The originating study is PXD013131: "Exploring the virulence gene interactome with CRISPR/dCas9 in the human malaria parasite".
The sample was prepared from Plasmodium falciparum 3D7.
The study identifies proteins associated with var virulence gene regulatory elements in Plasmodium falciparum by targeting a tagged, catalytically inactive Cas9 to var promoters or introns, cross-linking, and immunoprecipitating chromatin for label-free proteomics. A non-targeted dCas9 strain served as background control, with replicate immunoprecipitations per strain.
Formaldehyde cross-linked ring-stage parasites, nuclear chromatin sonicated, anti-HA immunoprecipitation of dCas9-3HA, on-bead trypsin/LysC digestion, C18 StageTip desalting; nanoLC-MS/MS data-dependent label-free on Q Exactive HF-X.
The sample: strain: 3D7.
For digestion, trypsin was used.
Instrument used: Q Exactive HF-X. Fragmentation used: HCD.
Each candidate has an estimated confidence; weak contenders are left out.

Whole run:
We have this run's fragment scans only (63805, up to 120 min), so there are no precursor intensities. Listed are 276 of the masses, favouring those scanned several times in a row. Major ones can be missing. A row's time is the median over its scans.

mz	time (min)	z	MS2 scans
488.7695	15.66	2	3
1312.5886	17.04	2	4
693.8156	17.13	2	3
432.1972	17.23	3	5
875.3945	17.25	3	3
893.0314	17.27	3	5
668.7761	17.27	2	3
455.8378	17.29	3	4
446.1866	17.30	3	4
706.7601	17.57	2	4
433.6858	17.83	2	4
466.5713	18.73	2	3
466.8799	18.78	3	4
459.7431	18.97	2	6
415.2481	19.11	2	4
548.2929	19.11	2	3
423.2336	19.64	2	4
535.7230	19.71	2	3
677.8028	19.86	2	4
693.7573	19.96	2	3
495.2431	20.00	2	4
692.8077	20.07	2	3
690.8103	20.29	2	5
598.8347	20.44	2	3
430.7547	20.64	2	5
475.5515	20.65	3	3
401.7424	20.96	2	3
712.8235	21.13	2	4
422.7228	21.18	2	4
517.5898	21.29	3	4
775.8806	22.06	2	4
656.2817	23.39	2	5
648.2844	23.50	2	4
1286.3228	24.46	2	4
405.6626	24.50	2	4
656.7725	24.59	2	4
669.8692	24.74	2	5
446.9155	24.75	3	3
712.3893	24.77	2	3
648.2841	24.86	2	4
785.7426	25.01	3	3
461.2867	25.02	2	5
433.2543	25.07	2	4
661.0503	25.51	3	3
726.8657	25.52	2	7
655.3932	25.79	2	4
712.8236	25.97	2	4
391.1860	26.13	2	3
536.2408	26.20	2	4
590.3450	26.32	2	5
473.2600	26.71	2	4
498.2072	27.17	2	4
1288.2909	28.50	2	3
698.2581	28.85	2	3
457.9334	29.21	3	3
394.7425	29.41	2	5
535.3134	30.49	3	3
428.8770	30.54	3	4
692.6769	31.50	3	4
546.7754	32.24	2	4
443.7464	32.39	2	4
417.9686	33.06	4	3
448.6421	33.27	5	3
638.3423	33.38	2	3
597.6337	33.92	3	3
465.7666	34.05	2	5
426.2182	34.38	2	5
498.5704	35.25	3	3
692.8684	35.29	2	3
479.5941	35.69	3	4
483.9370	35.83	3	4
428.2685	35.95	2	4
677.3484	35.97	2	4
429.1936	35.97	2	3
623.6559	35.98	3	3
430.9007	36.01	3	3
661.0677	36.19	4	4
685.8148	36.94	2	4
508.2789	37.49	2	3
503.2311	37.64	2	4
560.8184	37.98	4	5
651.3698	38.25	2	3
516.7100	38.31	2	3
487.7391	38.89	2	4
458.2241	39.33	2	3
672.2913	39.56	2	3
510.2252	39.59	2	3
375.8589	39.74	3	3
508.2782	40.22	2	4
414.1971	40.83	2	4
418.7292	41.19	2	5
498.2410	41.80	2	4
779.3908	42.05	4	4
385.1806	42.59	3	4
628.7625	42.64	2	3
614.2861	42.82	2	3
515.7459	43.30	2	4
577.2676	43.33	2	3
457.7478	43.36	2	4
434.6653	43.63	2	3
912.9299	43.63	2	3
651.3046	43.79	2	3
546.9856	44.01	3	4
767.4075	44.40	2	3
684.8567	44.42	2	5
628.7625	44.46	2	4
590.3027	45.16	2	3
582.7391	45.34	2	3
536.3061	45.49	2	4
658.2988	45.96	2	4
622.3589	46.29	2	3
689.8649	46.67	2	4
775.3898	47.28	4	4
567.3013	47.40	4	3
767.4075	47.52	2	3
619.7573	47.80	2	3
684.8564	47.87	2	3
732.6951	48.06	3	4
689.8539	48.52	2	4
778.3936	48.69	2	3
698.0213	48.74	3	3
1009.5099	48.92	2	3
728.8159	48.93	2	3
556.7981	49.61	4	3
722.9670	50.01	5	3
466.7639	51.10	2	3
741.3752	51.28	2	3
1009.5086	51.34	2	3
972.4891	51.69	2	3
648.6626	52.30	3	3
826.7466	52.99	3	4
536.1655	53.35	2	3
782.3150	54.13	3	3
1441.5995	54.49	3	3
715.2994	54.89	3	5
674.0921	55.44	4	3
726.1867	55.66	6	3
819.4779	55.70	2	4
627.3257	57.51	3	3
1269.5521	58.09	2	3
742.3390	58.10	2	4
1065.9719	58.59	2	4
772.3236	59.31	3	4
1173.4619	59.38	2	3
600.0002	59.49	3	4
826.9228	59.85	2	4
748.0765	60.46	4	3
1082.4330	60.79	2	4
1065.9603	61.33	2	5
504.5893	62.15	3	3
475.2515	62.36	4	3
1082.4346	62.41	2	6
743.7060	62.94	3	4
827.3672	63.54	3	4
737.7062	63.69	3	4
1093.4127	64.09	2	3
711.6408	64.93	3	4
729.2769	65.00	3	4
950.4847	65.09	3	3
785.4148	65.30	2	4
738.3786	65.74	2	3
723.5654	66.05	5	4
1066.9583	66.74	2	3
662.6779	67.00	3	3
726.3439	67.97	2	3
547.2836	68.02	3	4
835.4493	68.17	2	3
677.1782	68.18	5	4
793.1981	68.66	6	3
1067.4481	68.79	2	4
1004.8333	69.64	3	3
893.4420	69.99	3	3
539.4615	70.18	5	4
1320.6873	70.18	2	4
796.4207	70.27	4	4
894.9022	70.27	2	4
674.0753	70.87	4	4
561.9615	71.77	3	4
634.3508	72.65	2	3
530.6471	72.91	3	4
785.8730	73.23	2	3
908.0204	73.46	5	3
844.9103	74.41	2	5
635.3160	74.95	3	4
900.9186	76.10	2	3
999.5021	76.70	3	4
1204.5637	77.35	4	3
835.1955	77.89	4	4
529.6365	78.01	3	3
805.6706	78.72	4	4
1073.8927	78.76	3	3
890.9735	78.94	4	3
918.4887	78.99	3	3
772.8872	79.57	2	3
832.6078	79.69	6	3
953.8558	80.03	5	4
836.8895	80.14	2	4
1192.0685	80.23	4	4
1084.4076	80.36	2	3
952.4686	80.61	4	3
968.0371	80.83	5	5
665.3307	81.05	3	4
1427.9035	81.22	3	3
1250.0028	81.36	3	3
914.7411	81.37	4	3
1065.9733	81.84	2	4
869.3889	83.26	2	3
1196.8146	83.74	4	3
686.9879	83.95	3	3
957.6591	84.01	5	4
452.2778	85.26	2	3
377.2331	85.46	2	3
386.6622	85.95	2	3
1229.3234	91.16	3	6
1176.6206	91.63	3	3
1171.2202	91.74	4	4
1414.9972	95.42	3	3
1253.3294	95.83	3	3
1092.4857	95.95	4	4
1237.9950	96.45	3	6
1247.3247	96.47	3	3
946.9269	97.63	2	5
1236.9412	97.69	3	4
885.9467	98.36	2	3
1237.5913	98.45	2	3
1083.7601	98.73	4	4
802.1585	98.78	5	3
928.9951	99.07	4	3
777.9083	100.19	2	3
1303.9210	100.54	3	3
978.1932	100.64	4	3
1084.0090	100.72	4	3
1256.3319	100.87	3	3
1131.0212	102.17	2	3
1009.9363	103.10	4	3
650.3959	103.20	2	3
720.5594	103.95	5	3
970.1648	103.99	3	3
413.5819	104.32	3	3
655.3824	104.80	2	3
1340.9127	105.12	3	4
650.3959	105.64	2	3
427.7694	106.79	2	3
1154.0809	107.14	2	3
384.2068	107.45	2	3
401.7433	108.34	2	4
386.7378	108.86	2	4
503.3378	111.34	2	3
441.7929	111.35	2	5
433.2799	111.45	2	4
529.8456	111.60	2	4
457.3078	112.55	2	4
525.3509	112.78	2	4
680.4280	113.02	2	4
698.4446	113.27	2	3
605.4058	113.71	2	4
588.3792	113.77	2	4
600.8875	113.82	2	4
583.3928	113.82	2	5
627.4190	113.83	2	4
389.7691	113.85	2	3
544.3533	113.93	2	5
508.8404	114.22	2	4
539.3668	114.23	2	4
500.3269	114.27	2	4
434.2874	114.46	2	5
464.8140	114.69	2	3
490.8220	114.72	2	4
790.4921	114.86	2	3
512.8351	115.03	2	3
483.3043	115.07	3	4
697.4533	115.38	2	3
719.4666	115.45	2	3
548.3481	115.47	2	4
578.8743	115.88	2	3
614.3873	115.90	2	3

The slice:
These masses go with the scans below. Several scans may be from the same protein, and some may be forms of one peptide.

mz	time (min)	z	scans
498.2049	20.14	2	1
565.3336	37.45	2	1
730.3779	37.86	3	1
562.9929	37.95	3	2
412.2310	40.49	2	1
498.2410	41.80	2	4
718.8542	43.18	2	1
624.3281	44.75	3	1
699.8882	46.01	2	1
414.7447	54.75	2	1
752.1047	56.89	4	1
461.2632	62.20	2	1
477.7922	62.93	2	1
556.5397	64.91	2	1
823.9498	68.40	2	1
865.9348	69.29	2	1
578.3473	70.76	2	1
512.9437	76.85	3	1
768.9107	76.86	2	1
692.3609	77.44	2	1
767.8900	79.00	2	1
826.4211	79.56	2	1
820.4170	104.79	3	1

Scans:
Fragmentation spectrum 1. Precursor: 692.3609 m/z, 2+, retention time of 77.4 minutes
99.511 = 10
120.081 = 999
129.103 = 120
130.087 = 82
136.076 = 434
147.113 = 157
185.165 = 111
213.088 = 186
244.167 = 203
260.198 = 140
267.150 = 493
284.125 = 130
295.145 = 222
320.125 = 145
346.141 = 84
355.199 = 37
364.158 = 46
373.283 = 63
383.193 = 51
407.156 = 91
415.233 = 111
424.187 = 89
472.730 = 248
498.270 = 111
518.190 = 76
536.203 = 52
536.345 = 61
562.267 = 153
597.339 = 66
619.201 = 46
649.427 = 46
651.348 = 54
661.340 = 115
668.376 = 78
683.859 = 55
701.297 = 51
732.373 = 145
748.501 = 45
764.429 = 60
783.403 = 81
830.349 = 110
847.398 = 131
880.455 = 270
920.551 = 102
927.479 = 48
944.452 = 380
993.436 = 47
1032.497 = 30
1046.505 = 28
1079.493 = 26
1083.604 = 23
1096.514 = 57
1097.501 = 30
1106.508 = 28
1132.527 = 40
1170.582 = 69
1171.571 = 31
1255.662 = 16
Match: QGDYGDVLYILK - very high
Peak identities: 129.103 -> y1-H2O; 130.087 -> y1-NH3; 136.076 -> imm Y; 147.113 -> y1; 260.198 -> y2; 373.283 -> y3; 536.345 -> y4; 619.201 -> b6-NH3; 649.427 -> y5; 683.859 -> parent-NH3++; 748.501 -> y6; 920.551 -> y8; 993.436 -> b9-H2O; 1083.604 -> y9; 1106.508 -> b10-H2O; 1255.662 -> y11

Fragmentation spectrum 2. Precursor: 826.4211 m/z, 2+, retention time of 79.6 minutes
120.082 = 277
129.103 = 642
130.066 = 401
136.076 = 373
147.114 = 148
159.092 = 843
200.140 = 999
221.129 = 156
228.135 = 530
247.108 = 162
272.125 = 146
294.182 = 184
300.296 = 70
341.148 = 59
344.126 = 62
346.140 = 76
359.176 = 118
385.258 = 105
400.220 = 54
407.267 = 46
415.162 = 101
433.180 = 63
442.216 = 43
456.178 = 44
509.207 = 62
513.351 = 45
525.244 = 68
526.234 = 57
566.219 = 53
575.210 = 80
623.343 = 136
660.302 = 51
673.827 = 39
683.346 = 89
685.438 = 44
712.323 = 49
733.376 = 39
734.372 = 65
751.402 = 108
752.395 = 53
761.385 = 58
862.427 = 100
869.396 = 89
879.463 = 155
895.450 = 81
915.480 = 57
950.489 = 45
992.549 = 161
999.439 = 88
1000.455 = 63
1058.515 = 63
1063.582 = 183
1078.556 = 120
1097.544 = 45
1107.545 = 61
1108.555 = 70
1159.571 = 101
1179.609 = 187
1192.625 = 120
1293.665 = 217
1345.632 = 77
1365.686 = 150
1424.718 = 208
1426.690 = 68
Match: NIMTEALQQSEIFK - very high
Peak identities: 120.082 -> imm F; 129.103 -> y1-H2O; 147.114 -> y1; 200.140 -> a2; 228.135 -> b2; 294.182 -> y2; 359.176 -> b3; 407.267 -> y3; 433.180 -> internal MTEA; 442.216 -> b4-H2O; 623.343 -> y5; 660.302 -> b6; 734.372 -> y6-NH3; 751.402 -> y6; 862.427 -> y7-NH3; 879.463 -> y7; 992.549 -> y8; 1063.582 -> y9; 1192.625 -> y10; 1293.665 -> y11; 1424.718 -> y12

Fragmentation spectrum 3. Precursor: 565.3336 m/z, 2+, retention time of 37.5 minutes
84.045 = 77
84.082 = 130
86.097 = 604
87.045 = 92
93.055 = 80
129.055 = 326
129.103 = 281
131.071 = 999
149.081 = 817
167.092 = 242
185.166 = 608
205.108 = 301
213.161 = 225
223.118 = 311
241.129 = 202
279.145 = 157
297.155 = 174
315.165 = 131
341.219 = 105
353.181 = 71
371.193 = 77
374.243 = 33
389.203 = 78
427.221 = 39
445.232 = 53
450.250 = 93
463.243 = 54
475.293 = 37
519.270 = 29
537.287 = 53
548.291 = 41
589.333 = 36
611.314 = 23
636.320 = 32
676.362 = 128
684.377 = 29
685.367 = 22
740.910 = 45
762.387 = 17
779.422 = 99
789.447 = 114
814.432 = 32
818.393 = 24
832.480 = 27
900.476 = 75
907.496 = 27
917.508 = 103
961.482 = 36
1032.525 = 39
Match: IVQLSNTNIK - very high
Peak identities: 84.045 -> imm Q-NH3; 84.082 -> imm K-NH3; 86.097 -> imm L/I; 129.103 -> y1-H2O; 185.166 -> a2; 213.161 -> b2; 297.155 -> internal LSN-H2O; 315.165 -> internal LSN; 341.219 -> b3; 374.243 -> y3; 450.250 -> y8-H2O++; 475.293 -> y4; 589.333 -> y5; 676.362 -> y6; 789.447 -> y7; 900.476 -> y8-NH3; 917.508 -> y8

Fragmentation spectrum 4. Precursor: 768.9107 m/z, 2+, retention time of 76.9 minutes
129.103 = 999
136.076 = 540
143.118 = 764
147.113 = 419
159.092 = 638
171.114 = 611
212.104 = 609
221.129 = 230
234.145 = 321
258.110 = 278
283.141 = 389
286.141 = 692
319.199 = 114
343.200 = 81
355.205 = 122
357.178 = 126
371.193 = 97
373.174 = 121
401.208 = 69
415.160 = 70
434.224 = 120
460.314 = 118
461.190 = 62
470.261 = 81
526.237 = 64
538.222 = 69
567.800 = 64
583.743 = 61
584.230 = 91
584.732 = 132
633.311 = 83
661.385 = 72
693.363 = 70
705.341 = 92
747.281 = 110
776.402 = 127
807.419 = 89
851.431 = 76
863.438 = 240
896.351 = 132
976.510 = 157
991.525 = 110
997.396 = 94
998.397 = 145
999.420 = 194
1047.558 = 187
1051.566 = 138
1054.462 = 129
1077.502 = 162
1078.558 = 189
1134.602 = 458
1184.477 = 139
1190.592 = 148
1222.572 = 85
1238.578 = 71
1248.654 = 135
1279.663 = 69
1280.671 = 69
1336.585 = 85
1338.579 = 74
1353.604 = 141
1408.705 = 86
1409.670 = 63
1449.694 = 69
Match: KEDIFDTLDLISK - high
Peak identities: 129.103 -> y1-H2O; 147.113 -> y1; 234.145 -> y2; 373.174 -> b3; 460.314 -> y4; 1051.566 -> y9; 1077.502 -> b9; 1190.592 -> b10; 1279.663 -> y11; 1280.671 -> y11 isotope; 1408.705 -> y12

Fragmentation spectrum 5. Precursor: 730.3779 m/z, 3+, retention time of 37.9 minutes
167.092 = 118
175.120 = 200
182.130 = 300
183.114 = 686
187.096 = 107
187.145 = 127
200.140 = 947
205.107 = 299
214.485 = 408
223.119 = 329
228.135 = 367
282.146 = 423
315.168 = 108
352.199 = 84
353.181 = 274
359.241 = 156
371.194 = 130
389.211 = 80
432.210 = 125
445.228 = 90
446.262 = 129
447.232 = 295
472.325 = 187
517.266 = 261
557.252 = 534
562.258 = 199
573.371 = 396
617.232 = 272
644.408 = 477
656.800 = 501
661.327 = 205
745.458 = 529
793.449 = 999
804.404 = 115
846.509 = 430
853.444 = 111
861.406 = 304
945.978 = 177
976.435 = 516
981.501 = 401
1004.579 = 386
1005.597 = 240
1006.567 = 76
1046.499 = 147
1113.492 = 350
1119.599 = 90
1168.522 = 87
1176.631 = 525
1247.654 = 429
Match: QVAANTNDKAGDGTTTATILAR - very high
Peak identities: 175.120 -> y1; 200.140 -> a2; 228.135 -> b2; 282.146 -> b3-NH3; 315.168 -> internal DKA; 352.199 -> b4-H2O; 353.181 -> b4-NH3; 359.241 -> y3; 472.325 -> y4; 573.371 -> y5; 644.408 -> y6; 745.458 -> y7; 846.509 -> y8; 853.444 -> y17++; 945.978 -> y19++; 981.501 -> y20++; 1004.579 -> y10; 1119.599 -> y11; 1168.522 -> b12-NH3; 1176.631 -> y12; 1247.654 -> y13

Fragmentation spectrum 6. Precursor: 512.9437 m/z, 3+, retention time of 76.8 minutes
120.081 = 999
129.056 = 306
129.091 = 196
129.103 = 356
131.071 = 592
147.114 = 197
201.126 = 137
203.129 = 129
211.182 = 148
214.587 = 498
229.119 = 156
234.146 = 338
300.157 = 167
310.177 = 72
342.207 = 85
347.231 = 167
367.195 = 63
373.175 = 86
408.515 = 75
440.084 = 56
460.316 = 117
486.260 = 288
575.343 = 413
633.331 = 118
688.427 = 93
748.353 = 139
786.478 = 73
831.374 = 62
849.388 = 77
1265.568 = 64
The same neutral mass as scan 4, in a different charge state and at about the same time. Shared peaks include that scan's b3, y1, y2 and y4.
Match: KEDIFDTLDLISK - very high
Peak identities: 120.081 -> imm F; 129.103 -> y1-H2O; 147.114 -> y1; 201.126 -> internal IS; 229.119 -> internal DI; 234.146 -> y2; 342.207 -> internal LDL; 347.231 -> y3; 373.175 -> b3; 460.316 -> y4; 486.260 -> b4; 575.343 -> y5; 633.331 -> b5; 688.427 -> y6; 748.353 -> b6

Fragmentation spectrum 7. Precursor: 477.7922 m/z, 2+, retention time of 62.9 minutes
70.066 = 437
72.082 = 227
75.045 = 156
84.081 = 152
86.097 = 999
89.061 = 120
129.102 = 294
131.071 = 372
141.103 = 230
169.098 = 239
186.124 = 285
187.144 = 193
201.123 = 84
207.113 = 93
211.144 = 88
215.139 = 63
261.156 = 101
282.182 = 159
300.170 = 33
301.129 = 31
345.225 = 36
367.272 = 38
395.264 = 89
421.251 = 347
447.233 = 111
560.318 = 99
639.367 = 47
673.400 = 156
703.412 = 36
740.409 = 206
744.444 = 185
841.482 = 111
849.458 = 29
Match: LPALLWNK - very high
Peak identities: 70.066 -> imm P; 84.081 -> imm K-NH3; 86.097 -> imm L/I; 129.102 -> y1-H2O; 141.103 -> internal PA-CO; 169.098 -> internal PA; 211.144 -> b2; 261.156 -> y2; 282.182 -> b3; 300.170 -> internal LW; 301.129 -> internal WN; 367.272 -> a4; 395.264 -> b4; 421.251 -> y7++; 447.233 -> y3; 560.318 -> y4; 673.400 -> y5; 744.444 -> y6; 841.482 -> y7

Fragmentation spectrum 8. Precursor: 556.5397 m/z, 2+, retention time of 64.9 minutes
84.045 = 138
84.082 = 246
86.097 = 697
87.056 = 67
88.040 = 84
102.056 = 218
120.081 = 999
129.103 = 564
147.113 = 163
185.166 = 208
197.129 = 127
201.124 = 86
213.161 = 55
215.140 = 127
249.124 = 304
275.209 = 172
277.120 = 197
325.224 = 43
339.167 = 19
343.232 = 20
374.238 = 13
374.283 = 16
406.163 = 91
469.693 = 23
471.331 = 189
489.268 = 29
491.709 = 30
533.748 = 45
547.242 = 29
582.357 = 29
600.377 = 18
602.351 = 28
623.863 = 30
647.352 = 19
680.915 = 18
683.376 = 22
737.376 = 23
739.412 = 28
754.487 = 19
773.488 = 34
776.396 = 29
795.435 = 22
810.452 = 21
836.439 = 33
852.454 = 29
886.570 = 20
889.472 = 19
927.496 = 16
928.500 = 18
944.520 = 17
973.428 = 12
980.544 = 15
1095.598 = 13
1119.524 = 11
Match: unidentified

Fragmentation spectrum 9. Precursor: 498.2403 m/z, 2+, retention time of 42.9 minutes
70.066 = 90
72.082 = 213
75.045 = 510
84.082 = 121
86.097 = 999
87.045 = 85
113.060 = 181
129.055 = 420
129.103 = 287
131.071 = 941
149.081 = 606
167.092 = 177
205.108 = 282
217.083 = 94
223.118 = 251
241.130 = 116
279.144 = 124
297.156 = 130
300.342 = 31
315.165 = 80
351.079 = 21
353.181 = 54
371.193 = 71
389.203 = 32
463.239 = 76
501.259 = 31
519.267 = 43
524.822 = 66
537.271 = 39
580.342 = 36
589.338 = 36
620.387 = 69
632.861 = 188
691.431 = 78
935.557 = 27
Match: not identified

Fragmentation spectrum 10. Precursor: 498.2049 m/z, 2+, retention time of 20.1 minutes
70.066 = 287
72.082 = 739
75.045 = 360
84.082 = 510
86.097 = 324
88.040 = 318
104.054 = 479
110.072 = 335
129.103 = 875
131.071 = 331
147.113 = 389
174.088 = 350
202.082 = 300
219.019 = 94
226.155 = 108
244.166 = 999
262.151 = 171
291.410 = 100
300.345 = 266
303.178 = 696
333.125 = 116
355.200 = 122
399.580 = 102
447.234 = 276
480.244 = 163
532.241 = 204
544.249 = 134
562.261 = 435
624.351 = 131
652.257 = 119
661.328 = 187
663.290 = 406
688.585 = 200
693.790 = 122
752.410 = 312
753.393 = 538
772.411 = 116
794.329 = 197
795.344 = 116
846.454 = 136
Match: NSMMNDQR - high
Peak identities: 88.040 -> imm D; 104.054 -> imm M; 174.088 -> a2; 202.082 -> b2; 303.178 -> y2; 333.125 -> b3; 663.290 -> y5; 794.329 -> y6

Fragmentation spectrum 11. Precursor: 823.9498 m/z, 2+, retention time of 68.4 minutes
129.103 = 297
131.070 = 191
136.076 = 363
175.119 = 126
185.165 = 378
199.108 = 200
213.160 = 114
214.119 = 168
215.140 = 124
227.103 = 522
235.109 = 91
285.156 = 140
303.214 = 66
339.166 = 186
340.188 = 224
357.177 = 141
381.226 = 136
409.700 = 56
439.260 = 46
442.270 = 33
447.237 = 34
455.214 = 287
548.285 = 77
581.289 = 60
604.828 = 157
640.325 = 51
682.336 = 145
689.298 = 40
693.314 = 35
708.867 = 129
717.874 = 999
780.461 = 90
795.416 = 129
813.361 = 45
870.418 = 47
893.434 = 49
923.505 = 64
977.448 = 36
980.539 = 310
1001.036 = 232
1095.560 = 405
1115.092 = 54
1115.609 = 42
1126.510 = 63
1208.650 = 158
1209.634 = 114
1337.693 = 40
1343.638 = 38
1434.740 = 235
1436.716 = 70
Match: unknown

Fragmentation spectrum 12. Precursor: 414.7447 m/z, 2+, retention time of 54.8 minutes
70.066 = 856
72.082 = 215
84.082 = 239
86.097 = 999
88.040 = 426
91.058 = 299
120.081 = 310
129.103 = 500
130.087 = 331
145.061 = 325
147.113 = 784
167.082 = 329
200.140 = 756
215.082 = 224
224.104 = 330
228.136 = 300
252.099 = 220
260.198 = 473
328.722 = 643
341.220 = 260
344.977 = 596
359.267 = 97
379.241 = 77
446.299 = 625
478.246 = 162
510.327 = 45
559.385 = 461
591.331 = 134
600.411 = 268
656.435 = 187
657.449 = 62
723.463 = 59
Match: DGPLSVLK - very high
Peak identities: 70.066 -> imm P; 72.082 -> imm V; 84.082 -> imm K-NH3; 86.097 -> imm L/I; 88.040 -> a1; 129.103 -> y1-H2O; 130.087 -> y1-NH3; 145.061 -> a2; 147.113 -> y1; 252.099 -> b3-H2O; 260.198 -> y2; 328.722 -> y6++; 359.267 -> y3; 446.299 -> y4; 510.327 -> internal PLSVL; 559.385 -> y5; 656.435 -> y6

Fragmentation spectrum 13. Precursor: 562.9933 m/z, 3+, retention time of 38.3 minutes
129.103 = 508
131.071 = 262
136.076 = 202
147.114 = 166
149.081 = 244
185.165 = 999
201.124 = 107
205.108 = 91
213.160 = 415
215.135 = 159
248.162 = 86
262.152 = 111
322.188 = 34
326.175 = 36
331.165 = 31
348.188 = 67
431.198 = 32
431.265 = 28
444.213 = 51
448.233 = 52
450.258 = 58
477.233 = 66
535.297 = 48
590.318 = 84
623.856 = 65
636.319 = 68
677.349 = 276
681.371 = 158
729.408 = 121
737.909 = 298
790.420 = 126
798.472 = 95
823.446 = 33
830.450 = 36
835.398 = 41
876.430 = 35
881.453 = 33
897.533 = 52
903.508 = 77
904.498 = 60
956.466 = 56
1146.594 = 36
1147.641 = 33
Match: VLAEKDKLISLENSK - very high
Peak identities: 129.103 -> y1-H2O; 147.114 -> y1; 185.165 -> a2; 201.124 -> internal IS; 213.160 -> b2; 331.165 -> y3-NH3; 348.188 -> y3; 444.213 -> internal AEKD; 477.233 -> y4; 590.318 -> y5; 677.349 -> y6; 729.408 -> y13-NH3++; 737.909 -> y13++; 790.420 -> y7; 897.533 -> b8; 903.508 -> y8

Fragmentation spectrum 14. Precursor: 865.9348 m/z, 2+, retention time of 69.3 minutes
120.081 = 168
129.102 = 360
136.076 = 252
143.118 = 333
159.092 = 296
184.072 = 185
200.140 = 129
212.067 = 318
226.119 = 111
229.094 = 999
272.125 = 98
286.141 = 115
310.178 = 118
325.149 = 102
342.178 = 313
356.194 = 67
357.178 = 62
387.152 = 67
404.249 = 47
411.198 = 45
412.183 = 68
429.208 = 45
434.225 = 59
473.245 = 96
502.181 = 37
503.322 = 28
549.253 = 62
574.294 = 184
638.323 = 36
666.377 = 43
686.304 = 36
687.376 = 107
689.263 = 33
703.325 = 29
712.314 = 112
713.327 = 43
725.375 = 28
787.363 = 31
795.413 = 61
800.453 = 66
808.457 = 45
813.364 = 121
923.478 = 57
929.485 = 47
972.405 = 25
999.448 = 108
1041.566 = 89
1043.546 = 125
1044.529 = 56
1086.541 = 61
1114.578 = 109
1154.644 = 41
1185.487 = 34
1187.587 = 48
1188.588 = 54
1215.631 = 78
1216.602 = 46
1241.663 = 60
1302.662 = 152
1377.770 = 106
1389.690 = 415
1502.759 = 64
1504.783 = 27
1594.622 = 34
Match: NNISSTANELLTYYK - very high
Peak identities: 129.102 -> y1-H2O; 136.076 -> imm Y; 212.067 -> b2-NH3; 229.094 -> b2; 310.178 -> y2; 325.149 -> b3-NH3; 342.178 -> b3; 357.178 -> internal NEL; 411.198 -> b4-H2O; 412.183 -> b4-NH3; 429.208 -> b4; 473.245 -> y3; 574.294 -> y4; 687.376 -> y5; 800.453 -> y6; 929.485 -> y7; 1043.546 -> y8; 1114.578 -> y9; 1215.631 -> y10; 1302.662 -> y11; 1389.690 -> y12; 1502.759 -> y13

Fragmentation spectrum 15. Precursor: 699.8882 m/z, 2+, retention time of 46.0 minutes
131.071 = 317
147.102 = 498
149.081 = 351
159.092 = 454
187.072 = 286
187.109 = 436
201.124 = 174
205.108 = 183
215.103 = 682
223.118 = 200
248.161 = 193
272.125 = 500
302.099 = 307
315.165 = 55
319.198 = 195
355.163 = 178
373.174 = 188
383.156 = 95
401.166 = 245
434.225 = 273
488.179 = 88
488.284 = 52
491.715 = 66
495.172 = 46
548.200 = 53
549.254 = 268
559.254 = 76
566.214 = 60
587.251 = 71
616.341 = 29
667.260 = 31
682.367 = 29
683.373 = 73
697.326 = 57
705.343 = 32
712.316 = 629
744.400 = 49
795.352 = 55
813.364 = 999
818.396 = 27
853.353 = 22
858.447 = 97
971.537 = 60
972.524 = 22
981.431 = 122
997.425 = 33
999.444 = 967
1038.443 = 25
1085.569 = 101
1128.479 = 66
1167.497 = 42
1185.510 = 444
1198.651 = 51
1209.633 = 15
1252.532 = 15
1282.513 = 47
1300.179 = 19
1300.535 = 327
Match: SIINLNQQNNIK - high
Peak identities: 201.124 -> b2; 488.284 -> y4; 616.341 -> y5; 744.400 -> y6; 858.447 -> y7; 971.537 -> y8; 1085.569 -> y9; 1198.651 -> y10

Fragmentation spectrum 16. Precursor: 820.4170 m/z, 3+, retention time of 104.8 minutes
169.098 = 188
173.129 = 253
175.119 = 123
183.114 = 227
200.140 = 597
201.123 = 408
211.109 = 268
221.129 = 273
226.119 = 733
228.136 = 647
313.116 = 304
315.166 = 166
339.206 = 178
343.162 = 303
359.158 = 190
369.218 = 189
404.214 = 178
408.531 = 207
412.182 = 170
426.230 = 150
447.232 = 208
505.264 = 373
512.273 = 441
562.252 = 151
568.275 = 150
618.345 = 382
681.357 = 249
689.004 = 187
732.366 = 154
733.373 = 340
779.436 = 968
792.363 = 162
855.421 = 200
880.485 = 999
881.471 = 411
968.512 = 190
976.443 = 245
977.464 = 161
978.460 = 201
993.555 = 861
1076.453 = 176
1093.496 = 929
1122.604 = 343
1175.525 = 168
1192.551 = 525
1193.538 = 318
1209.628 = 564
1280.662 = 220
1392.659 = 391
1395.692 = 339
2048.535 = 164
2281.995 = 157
Match: NLDPQISSLVSLVDNMDITQEK - very high
Peak identities: 200.140 -> a2; 211.109 -> b2-NH3; 228.136 -> b2; 315.166 -> a3; 343.162 -> b3; 359.158 -> internal TQE; 404.214 -> y3; 505.264 -> y4; 568.275 -> b5; 618.345 -> y5; 681.357 -> b6; 733.373 -> y6; 855.421 -> b8; 968.512 -> b9; 978.460 -> y8; 1076.453 -> y9-NH3; 1093.496 -> y9; 1175.525 -> y10-NH3; 1192.551 -> y10; 1392.659 -> y12

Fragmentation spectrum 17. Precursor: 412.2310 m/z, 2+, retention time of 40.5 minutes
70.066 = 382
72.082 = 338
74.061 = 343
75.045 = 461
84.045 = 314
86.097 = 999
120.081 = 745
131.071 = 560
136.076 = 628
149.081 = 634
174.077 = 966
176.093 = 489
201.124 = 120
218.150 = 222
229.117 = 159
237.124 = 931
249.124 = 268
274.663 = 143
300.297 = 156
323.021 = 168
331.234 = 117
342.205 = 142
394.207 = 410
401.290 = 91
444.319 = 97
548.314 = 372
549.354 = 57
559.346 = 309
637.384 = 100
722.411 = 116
Match: TYDILAK - very high
Peak identities: 74.061 -> a1; 86.097 -> imm L/I; 136.076 -> imm Y; 201.124 -> y2-NH3; 218.150 -> y2; 237.124 -> a2; 331.234 -> y3; 342.205 -> internal DIL; 444.319 -> y4; 559.346 -> y5; 722.411 -> y6

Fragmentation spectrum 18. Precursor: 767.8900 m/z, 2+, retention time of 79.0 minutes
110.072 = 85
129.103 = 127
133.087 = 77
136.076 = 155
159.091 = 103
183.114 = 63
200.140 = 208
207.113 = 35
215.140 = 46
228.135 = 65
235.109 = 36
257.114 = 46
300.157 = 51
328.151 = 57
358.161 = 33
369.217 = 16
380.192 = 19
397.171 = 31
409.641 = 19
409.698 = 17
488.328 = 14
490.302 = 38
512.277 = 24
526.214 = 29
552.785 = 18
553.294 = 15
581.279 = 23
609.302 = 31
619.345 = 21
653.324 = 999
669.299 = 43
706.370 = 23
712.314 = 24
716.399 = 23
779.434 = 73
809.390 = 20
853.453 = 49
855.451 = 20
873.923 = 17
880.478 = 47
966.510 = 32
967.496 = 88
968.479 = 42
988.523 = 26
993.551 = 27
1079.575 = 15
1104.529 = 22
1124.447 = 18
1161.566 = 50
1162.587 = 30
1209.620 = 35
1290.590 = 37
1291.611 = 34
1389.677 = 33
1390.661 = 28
Match: none found

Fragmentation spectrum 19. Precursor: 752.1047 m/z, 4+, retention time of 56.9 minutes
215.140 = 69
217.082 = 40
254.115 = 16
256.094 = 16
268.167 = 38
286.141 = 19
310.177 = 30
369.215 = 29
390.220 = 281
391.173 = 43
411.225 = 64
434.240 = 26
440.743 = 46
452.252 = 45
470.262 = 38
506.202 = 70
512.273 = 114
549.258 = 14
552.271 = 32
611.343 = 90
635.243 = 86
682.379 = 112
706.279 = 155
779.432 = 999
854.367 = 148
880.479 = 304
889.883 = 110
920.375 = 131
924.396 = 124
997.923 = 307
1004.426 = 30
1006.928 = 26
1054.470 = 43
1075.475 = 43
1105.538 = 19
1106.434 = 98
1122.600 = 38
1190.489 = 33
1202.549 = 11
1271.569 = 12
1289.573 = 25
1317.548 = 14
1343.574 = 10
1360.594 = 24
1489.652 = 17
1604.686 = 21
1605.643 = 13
Match: unidentified

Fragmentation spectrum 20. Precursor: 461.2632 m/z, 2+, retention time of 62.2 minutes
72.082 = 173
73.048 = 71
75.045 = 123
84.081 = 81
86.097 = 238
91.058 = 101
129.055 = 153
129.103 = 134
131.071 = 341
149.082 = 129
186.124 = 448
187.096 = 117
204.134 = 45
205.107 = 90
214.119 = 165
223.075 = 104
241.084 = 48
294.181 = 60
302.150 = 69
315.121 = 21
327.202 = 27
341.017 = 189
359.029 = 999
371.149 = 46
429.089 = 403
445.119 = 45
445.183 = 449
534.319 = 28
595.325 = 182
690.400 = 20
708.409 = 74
Match: NVLPGFFK - high
Peak identities: 72.082 -> imm V; 84.081 -> imm K-NH3; 86.097 -> imm L/I; 129.103 -> y1-H2O; 186.124 -> a2; 214.119 -> b2; 294.181 -> y2; 302.150 -> internal PGF; 327.202 -> b3; 595.325 -> y5; 708.409 -> y6

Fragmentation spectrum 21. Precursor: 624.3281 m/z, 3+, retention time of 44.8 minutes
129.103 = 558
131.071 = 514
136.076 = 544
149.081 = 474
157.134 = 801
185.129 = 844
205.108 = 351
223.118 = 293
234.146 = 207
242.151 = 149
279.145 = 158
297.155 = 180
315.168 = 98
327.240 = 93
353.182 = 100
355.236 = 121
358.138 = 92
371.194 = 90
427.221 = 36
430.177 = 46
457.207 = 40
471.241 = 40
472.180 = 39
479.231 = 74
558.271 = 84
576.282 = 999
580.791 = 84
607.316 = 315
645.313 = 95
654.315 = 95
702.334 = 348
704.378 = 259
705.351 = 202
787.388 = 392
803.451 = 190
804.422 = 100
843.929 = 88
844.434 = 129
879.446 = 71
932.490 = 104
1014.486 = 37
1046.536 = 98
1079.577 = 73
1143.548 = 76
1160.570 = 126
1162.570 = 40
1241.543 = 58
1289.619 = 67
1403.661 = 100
Match: LALGINENNEVKPNMSK - very high
Peak identities: 129.103 -> y1-H2O; 157.134 -> a2; 185.129 -> b2; 234.146 -> y2; 242.151 -> internal ALG; 327.240 -> a4; 355.236 -> b4; 358.138 -> internal NEN; 430.177 -> internal PNMS; 457.207 -> internal NNEV; 471.241 -> internal KPNM; 472.180 -> internal NENN; 479.231 -> y4; 558.271 -> y5-H2O; 576.282 -> y5; 580.791 -> y10++; 645.313 -> y11++; 702.334 -> y12++; 704.378 -> y6; 787.388 -> y14++; 803.451 -> y7; 843.929 -> y15++; 844.434 -> y15++ isotope; 879.446 -> y16++; 932.490 -> y8; 1046.536 -> y9; 1143.548 -> y10-NH3; 1160.570 -> y10; 1289.619 -> y11; 1403.661 -> y12

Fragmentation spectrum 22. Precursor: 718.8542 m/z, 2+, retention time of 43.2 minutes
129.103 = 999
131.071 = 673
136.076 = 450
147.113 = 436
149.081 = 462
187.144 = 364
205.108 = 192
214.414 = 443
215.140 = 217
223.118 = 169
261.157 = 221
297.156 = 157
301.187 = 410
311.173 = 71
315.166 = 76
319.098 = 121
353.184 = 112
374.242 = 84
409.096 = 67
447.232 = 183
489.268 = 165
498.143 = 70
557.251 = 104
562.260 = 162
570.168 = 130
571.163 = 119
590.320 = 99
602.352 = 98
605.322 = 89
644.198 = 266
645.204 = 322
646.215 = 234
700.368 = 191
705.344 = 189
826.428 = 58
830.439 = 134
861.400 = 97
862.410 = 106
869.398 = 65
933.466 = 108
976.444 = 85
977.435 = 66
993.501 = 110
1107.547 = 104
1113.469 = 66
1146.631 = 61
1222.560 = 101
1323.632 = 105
Match: ITDNYNNIDINK - very high
Peak identities: 129.103 -> y1-H2O; 136.076 -> imm Y; 147.113 -> y1; 187.144 -> a2; 215.140 -> b2; 261.157 -> y2; 374.242 -> y3; 489.268 -> y4; 602.352 -> y5; 830.439 -> y7; 993.501 -> y8; 1107.547 -> y9; 1323.632 -> y11

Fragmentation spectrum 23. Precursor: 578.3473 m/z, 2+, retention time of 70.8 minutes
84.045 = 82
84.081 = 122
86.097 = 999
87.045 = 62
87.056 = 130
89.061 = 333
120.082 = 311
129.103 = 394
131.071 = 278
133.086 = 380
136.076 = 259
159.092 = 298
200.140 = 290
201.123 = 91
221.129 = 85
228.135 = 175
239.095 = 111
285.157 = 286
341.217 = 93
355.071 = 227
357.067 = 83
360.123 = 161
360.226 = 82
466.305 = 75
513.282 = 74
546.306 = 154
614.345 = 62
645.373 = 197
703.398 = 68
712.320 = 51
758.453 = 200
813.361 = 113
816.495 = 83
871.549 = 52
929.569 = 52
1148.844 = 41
Match: LGNLLVWNVK - very high
Peak identities: 84.081 -> imm K-NH3; 86.097 -> imm L/I; 87.056 -> imm N; 129.103 -> y1-H2O; 159.092 -> imm W; 285.157 -> b3; 341.217 -> internal NLL; 360.226 -> y3; 513.282 -> internal LVWN; 546.306 -> y4; 645.373 -> y5; 758.453 -> y6; 871.549 -> y7

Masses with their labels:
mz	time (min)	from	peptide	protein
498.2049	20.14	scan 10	NSMMNDQR	Uncharacterized protein (C0H4S8)
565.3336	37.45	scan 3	IVQLSNTNIK	Acyl-CoA synthetase (C6KT35)
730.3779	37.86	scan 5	QVAANTNDKAGDGTTTATILAR	Heat shock protein 60 (Q8IJN9)
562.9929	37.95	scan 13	VLAEKDKLISLENSK	Ribosome biogenesis protein MRT4, putative (Q8ID32)
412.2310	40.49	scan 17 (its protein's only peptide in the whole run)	TYDILAK	Armadillo repeat protein (Q8IKR2) (rests on one peptide)
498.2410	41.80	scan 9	unknown	-
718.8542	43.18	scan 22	ITDNYNNIDINK	Eukaryotic translation initiation factor subunit eIF2A, putative (Q8IJL2)
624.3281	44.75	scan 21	LALGINENNEVKPNMSK	Ribosome biogenesis protein MRT4, putative (Q8ID32)
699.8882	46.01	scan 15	SIINLNQQNNIK	PKG
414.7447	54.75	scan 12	DGPLSVLK	Ribosome biogenesis protein MRT4, putative (Q8ID32)
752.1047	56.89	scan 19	unknown	-
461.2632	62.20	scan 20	NVLPGFFK	Eukaryotic translation initiation factor subunit eIF2A, putative (Q8IJL2)
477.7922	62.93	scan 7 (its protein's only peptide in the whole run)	LPALLWNK	Ring-exported protein 1 (Q8I2G1) (rests on one peptide)
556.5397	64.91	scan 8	unknown	-
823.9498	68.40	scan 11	unknown	-
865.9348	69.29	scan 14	NNISSTANELLTYYK	Transportin (C6KTB3)
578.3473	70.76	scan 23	LGNLLVWNVK	Eukaryotic translation initiation factor subunit eIF2A, putative (Q8IJL2)
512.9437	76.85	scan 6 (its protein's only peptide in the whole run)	KEDIFDTLDLISK	Uncharacterized protein (Q8I356) (rests on one peptide)
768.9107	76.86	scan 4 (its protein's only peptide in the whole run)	KEDIFDTLDLISK	Uncharacterized protein (Q8I356) (rests on one peptide)
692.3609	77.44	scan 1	QGDYGDVLYILK	PKG
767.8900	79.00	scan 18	unknown	-
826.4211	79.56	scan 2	NIMTEALQQSEIFK	PKG
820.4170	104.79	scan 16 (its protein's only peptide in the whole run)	NLDPQISSLVSLVDNMDITQEK	Pfmc-2TM Maurer's cleft two transmembrane protein (Q8IIY1) (rests on one peptide)

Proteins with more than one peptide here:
- Scans 1, 2 and 15: 3 peptides of cGMP-dependent protein kinase (PKG, Q8I719). These scans cover residues 206-217, 284-297 and 576-587 of its 853 residues.
- Scans 12, 13 and 21: 3 peptides of Ribosome biogenesis protein MRT4, putative (PF3D7_1367600, Q8ID32). These scans cover residues 79-95, 111-118 and 178-192 of its 222 residues.
- Scans 20, 22 and 23: 3 peptides of Eukaryotic translation initiation factor subunit eIF2A, putative (PF3D7_1019000, Q8IJL2). These scans cover residues 118-127, 556-563 and 1728-1739 of its 2405 residues.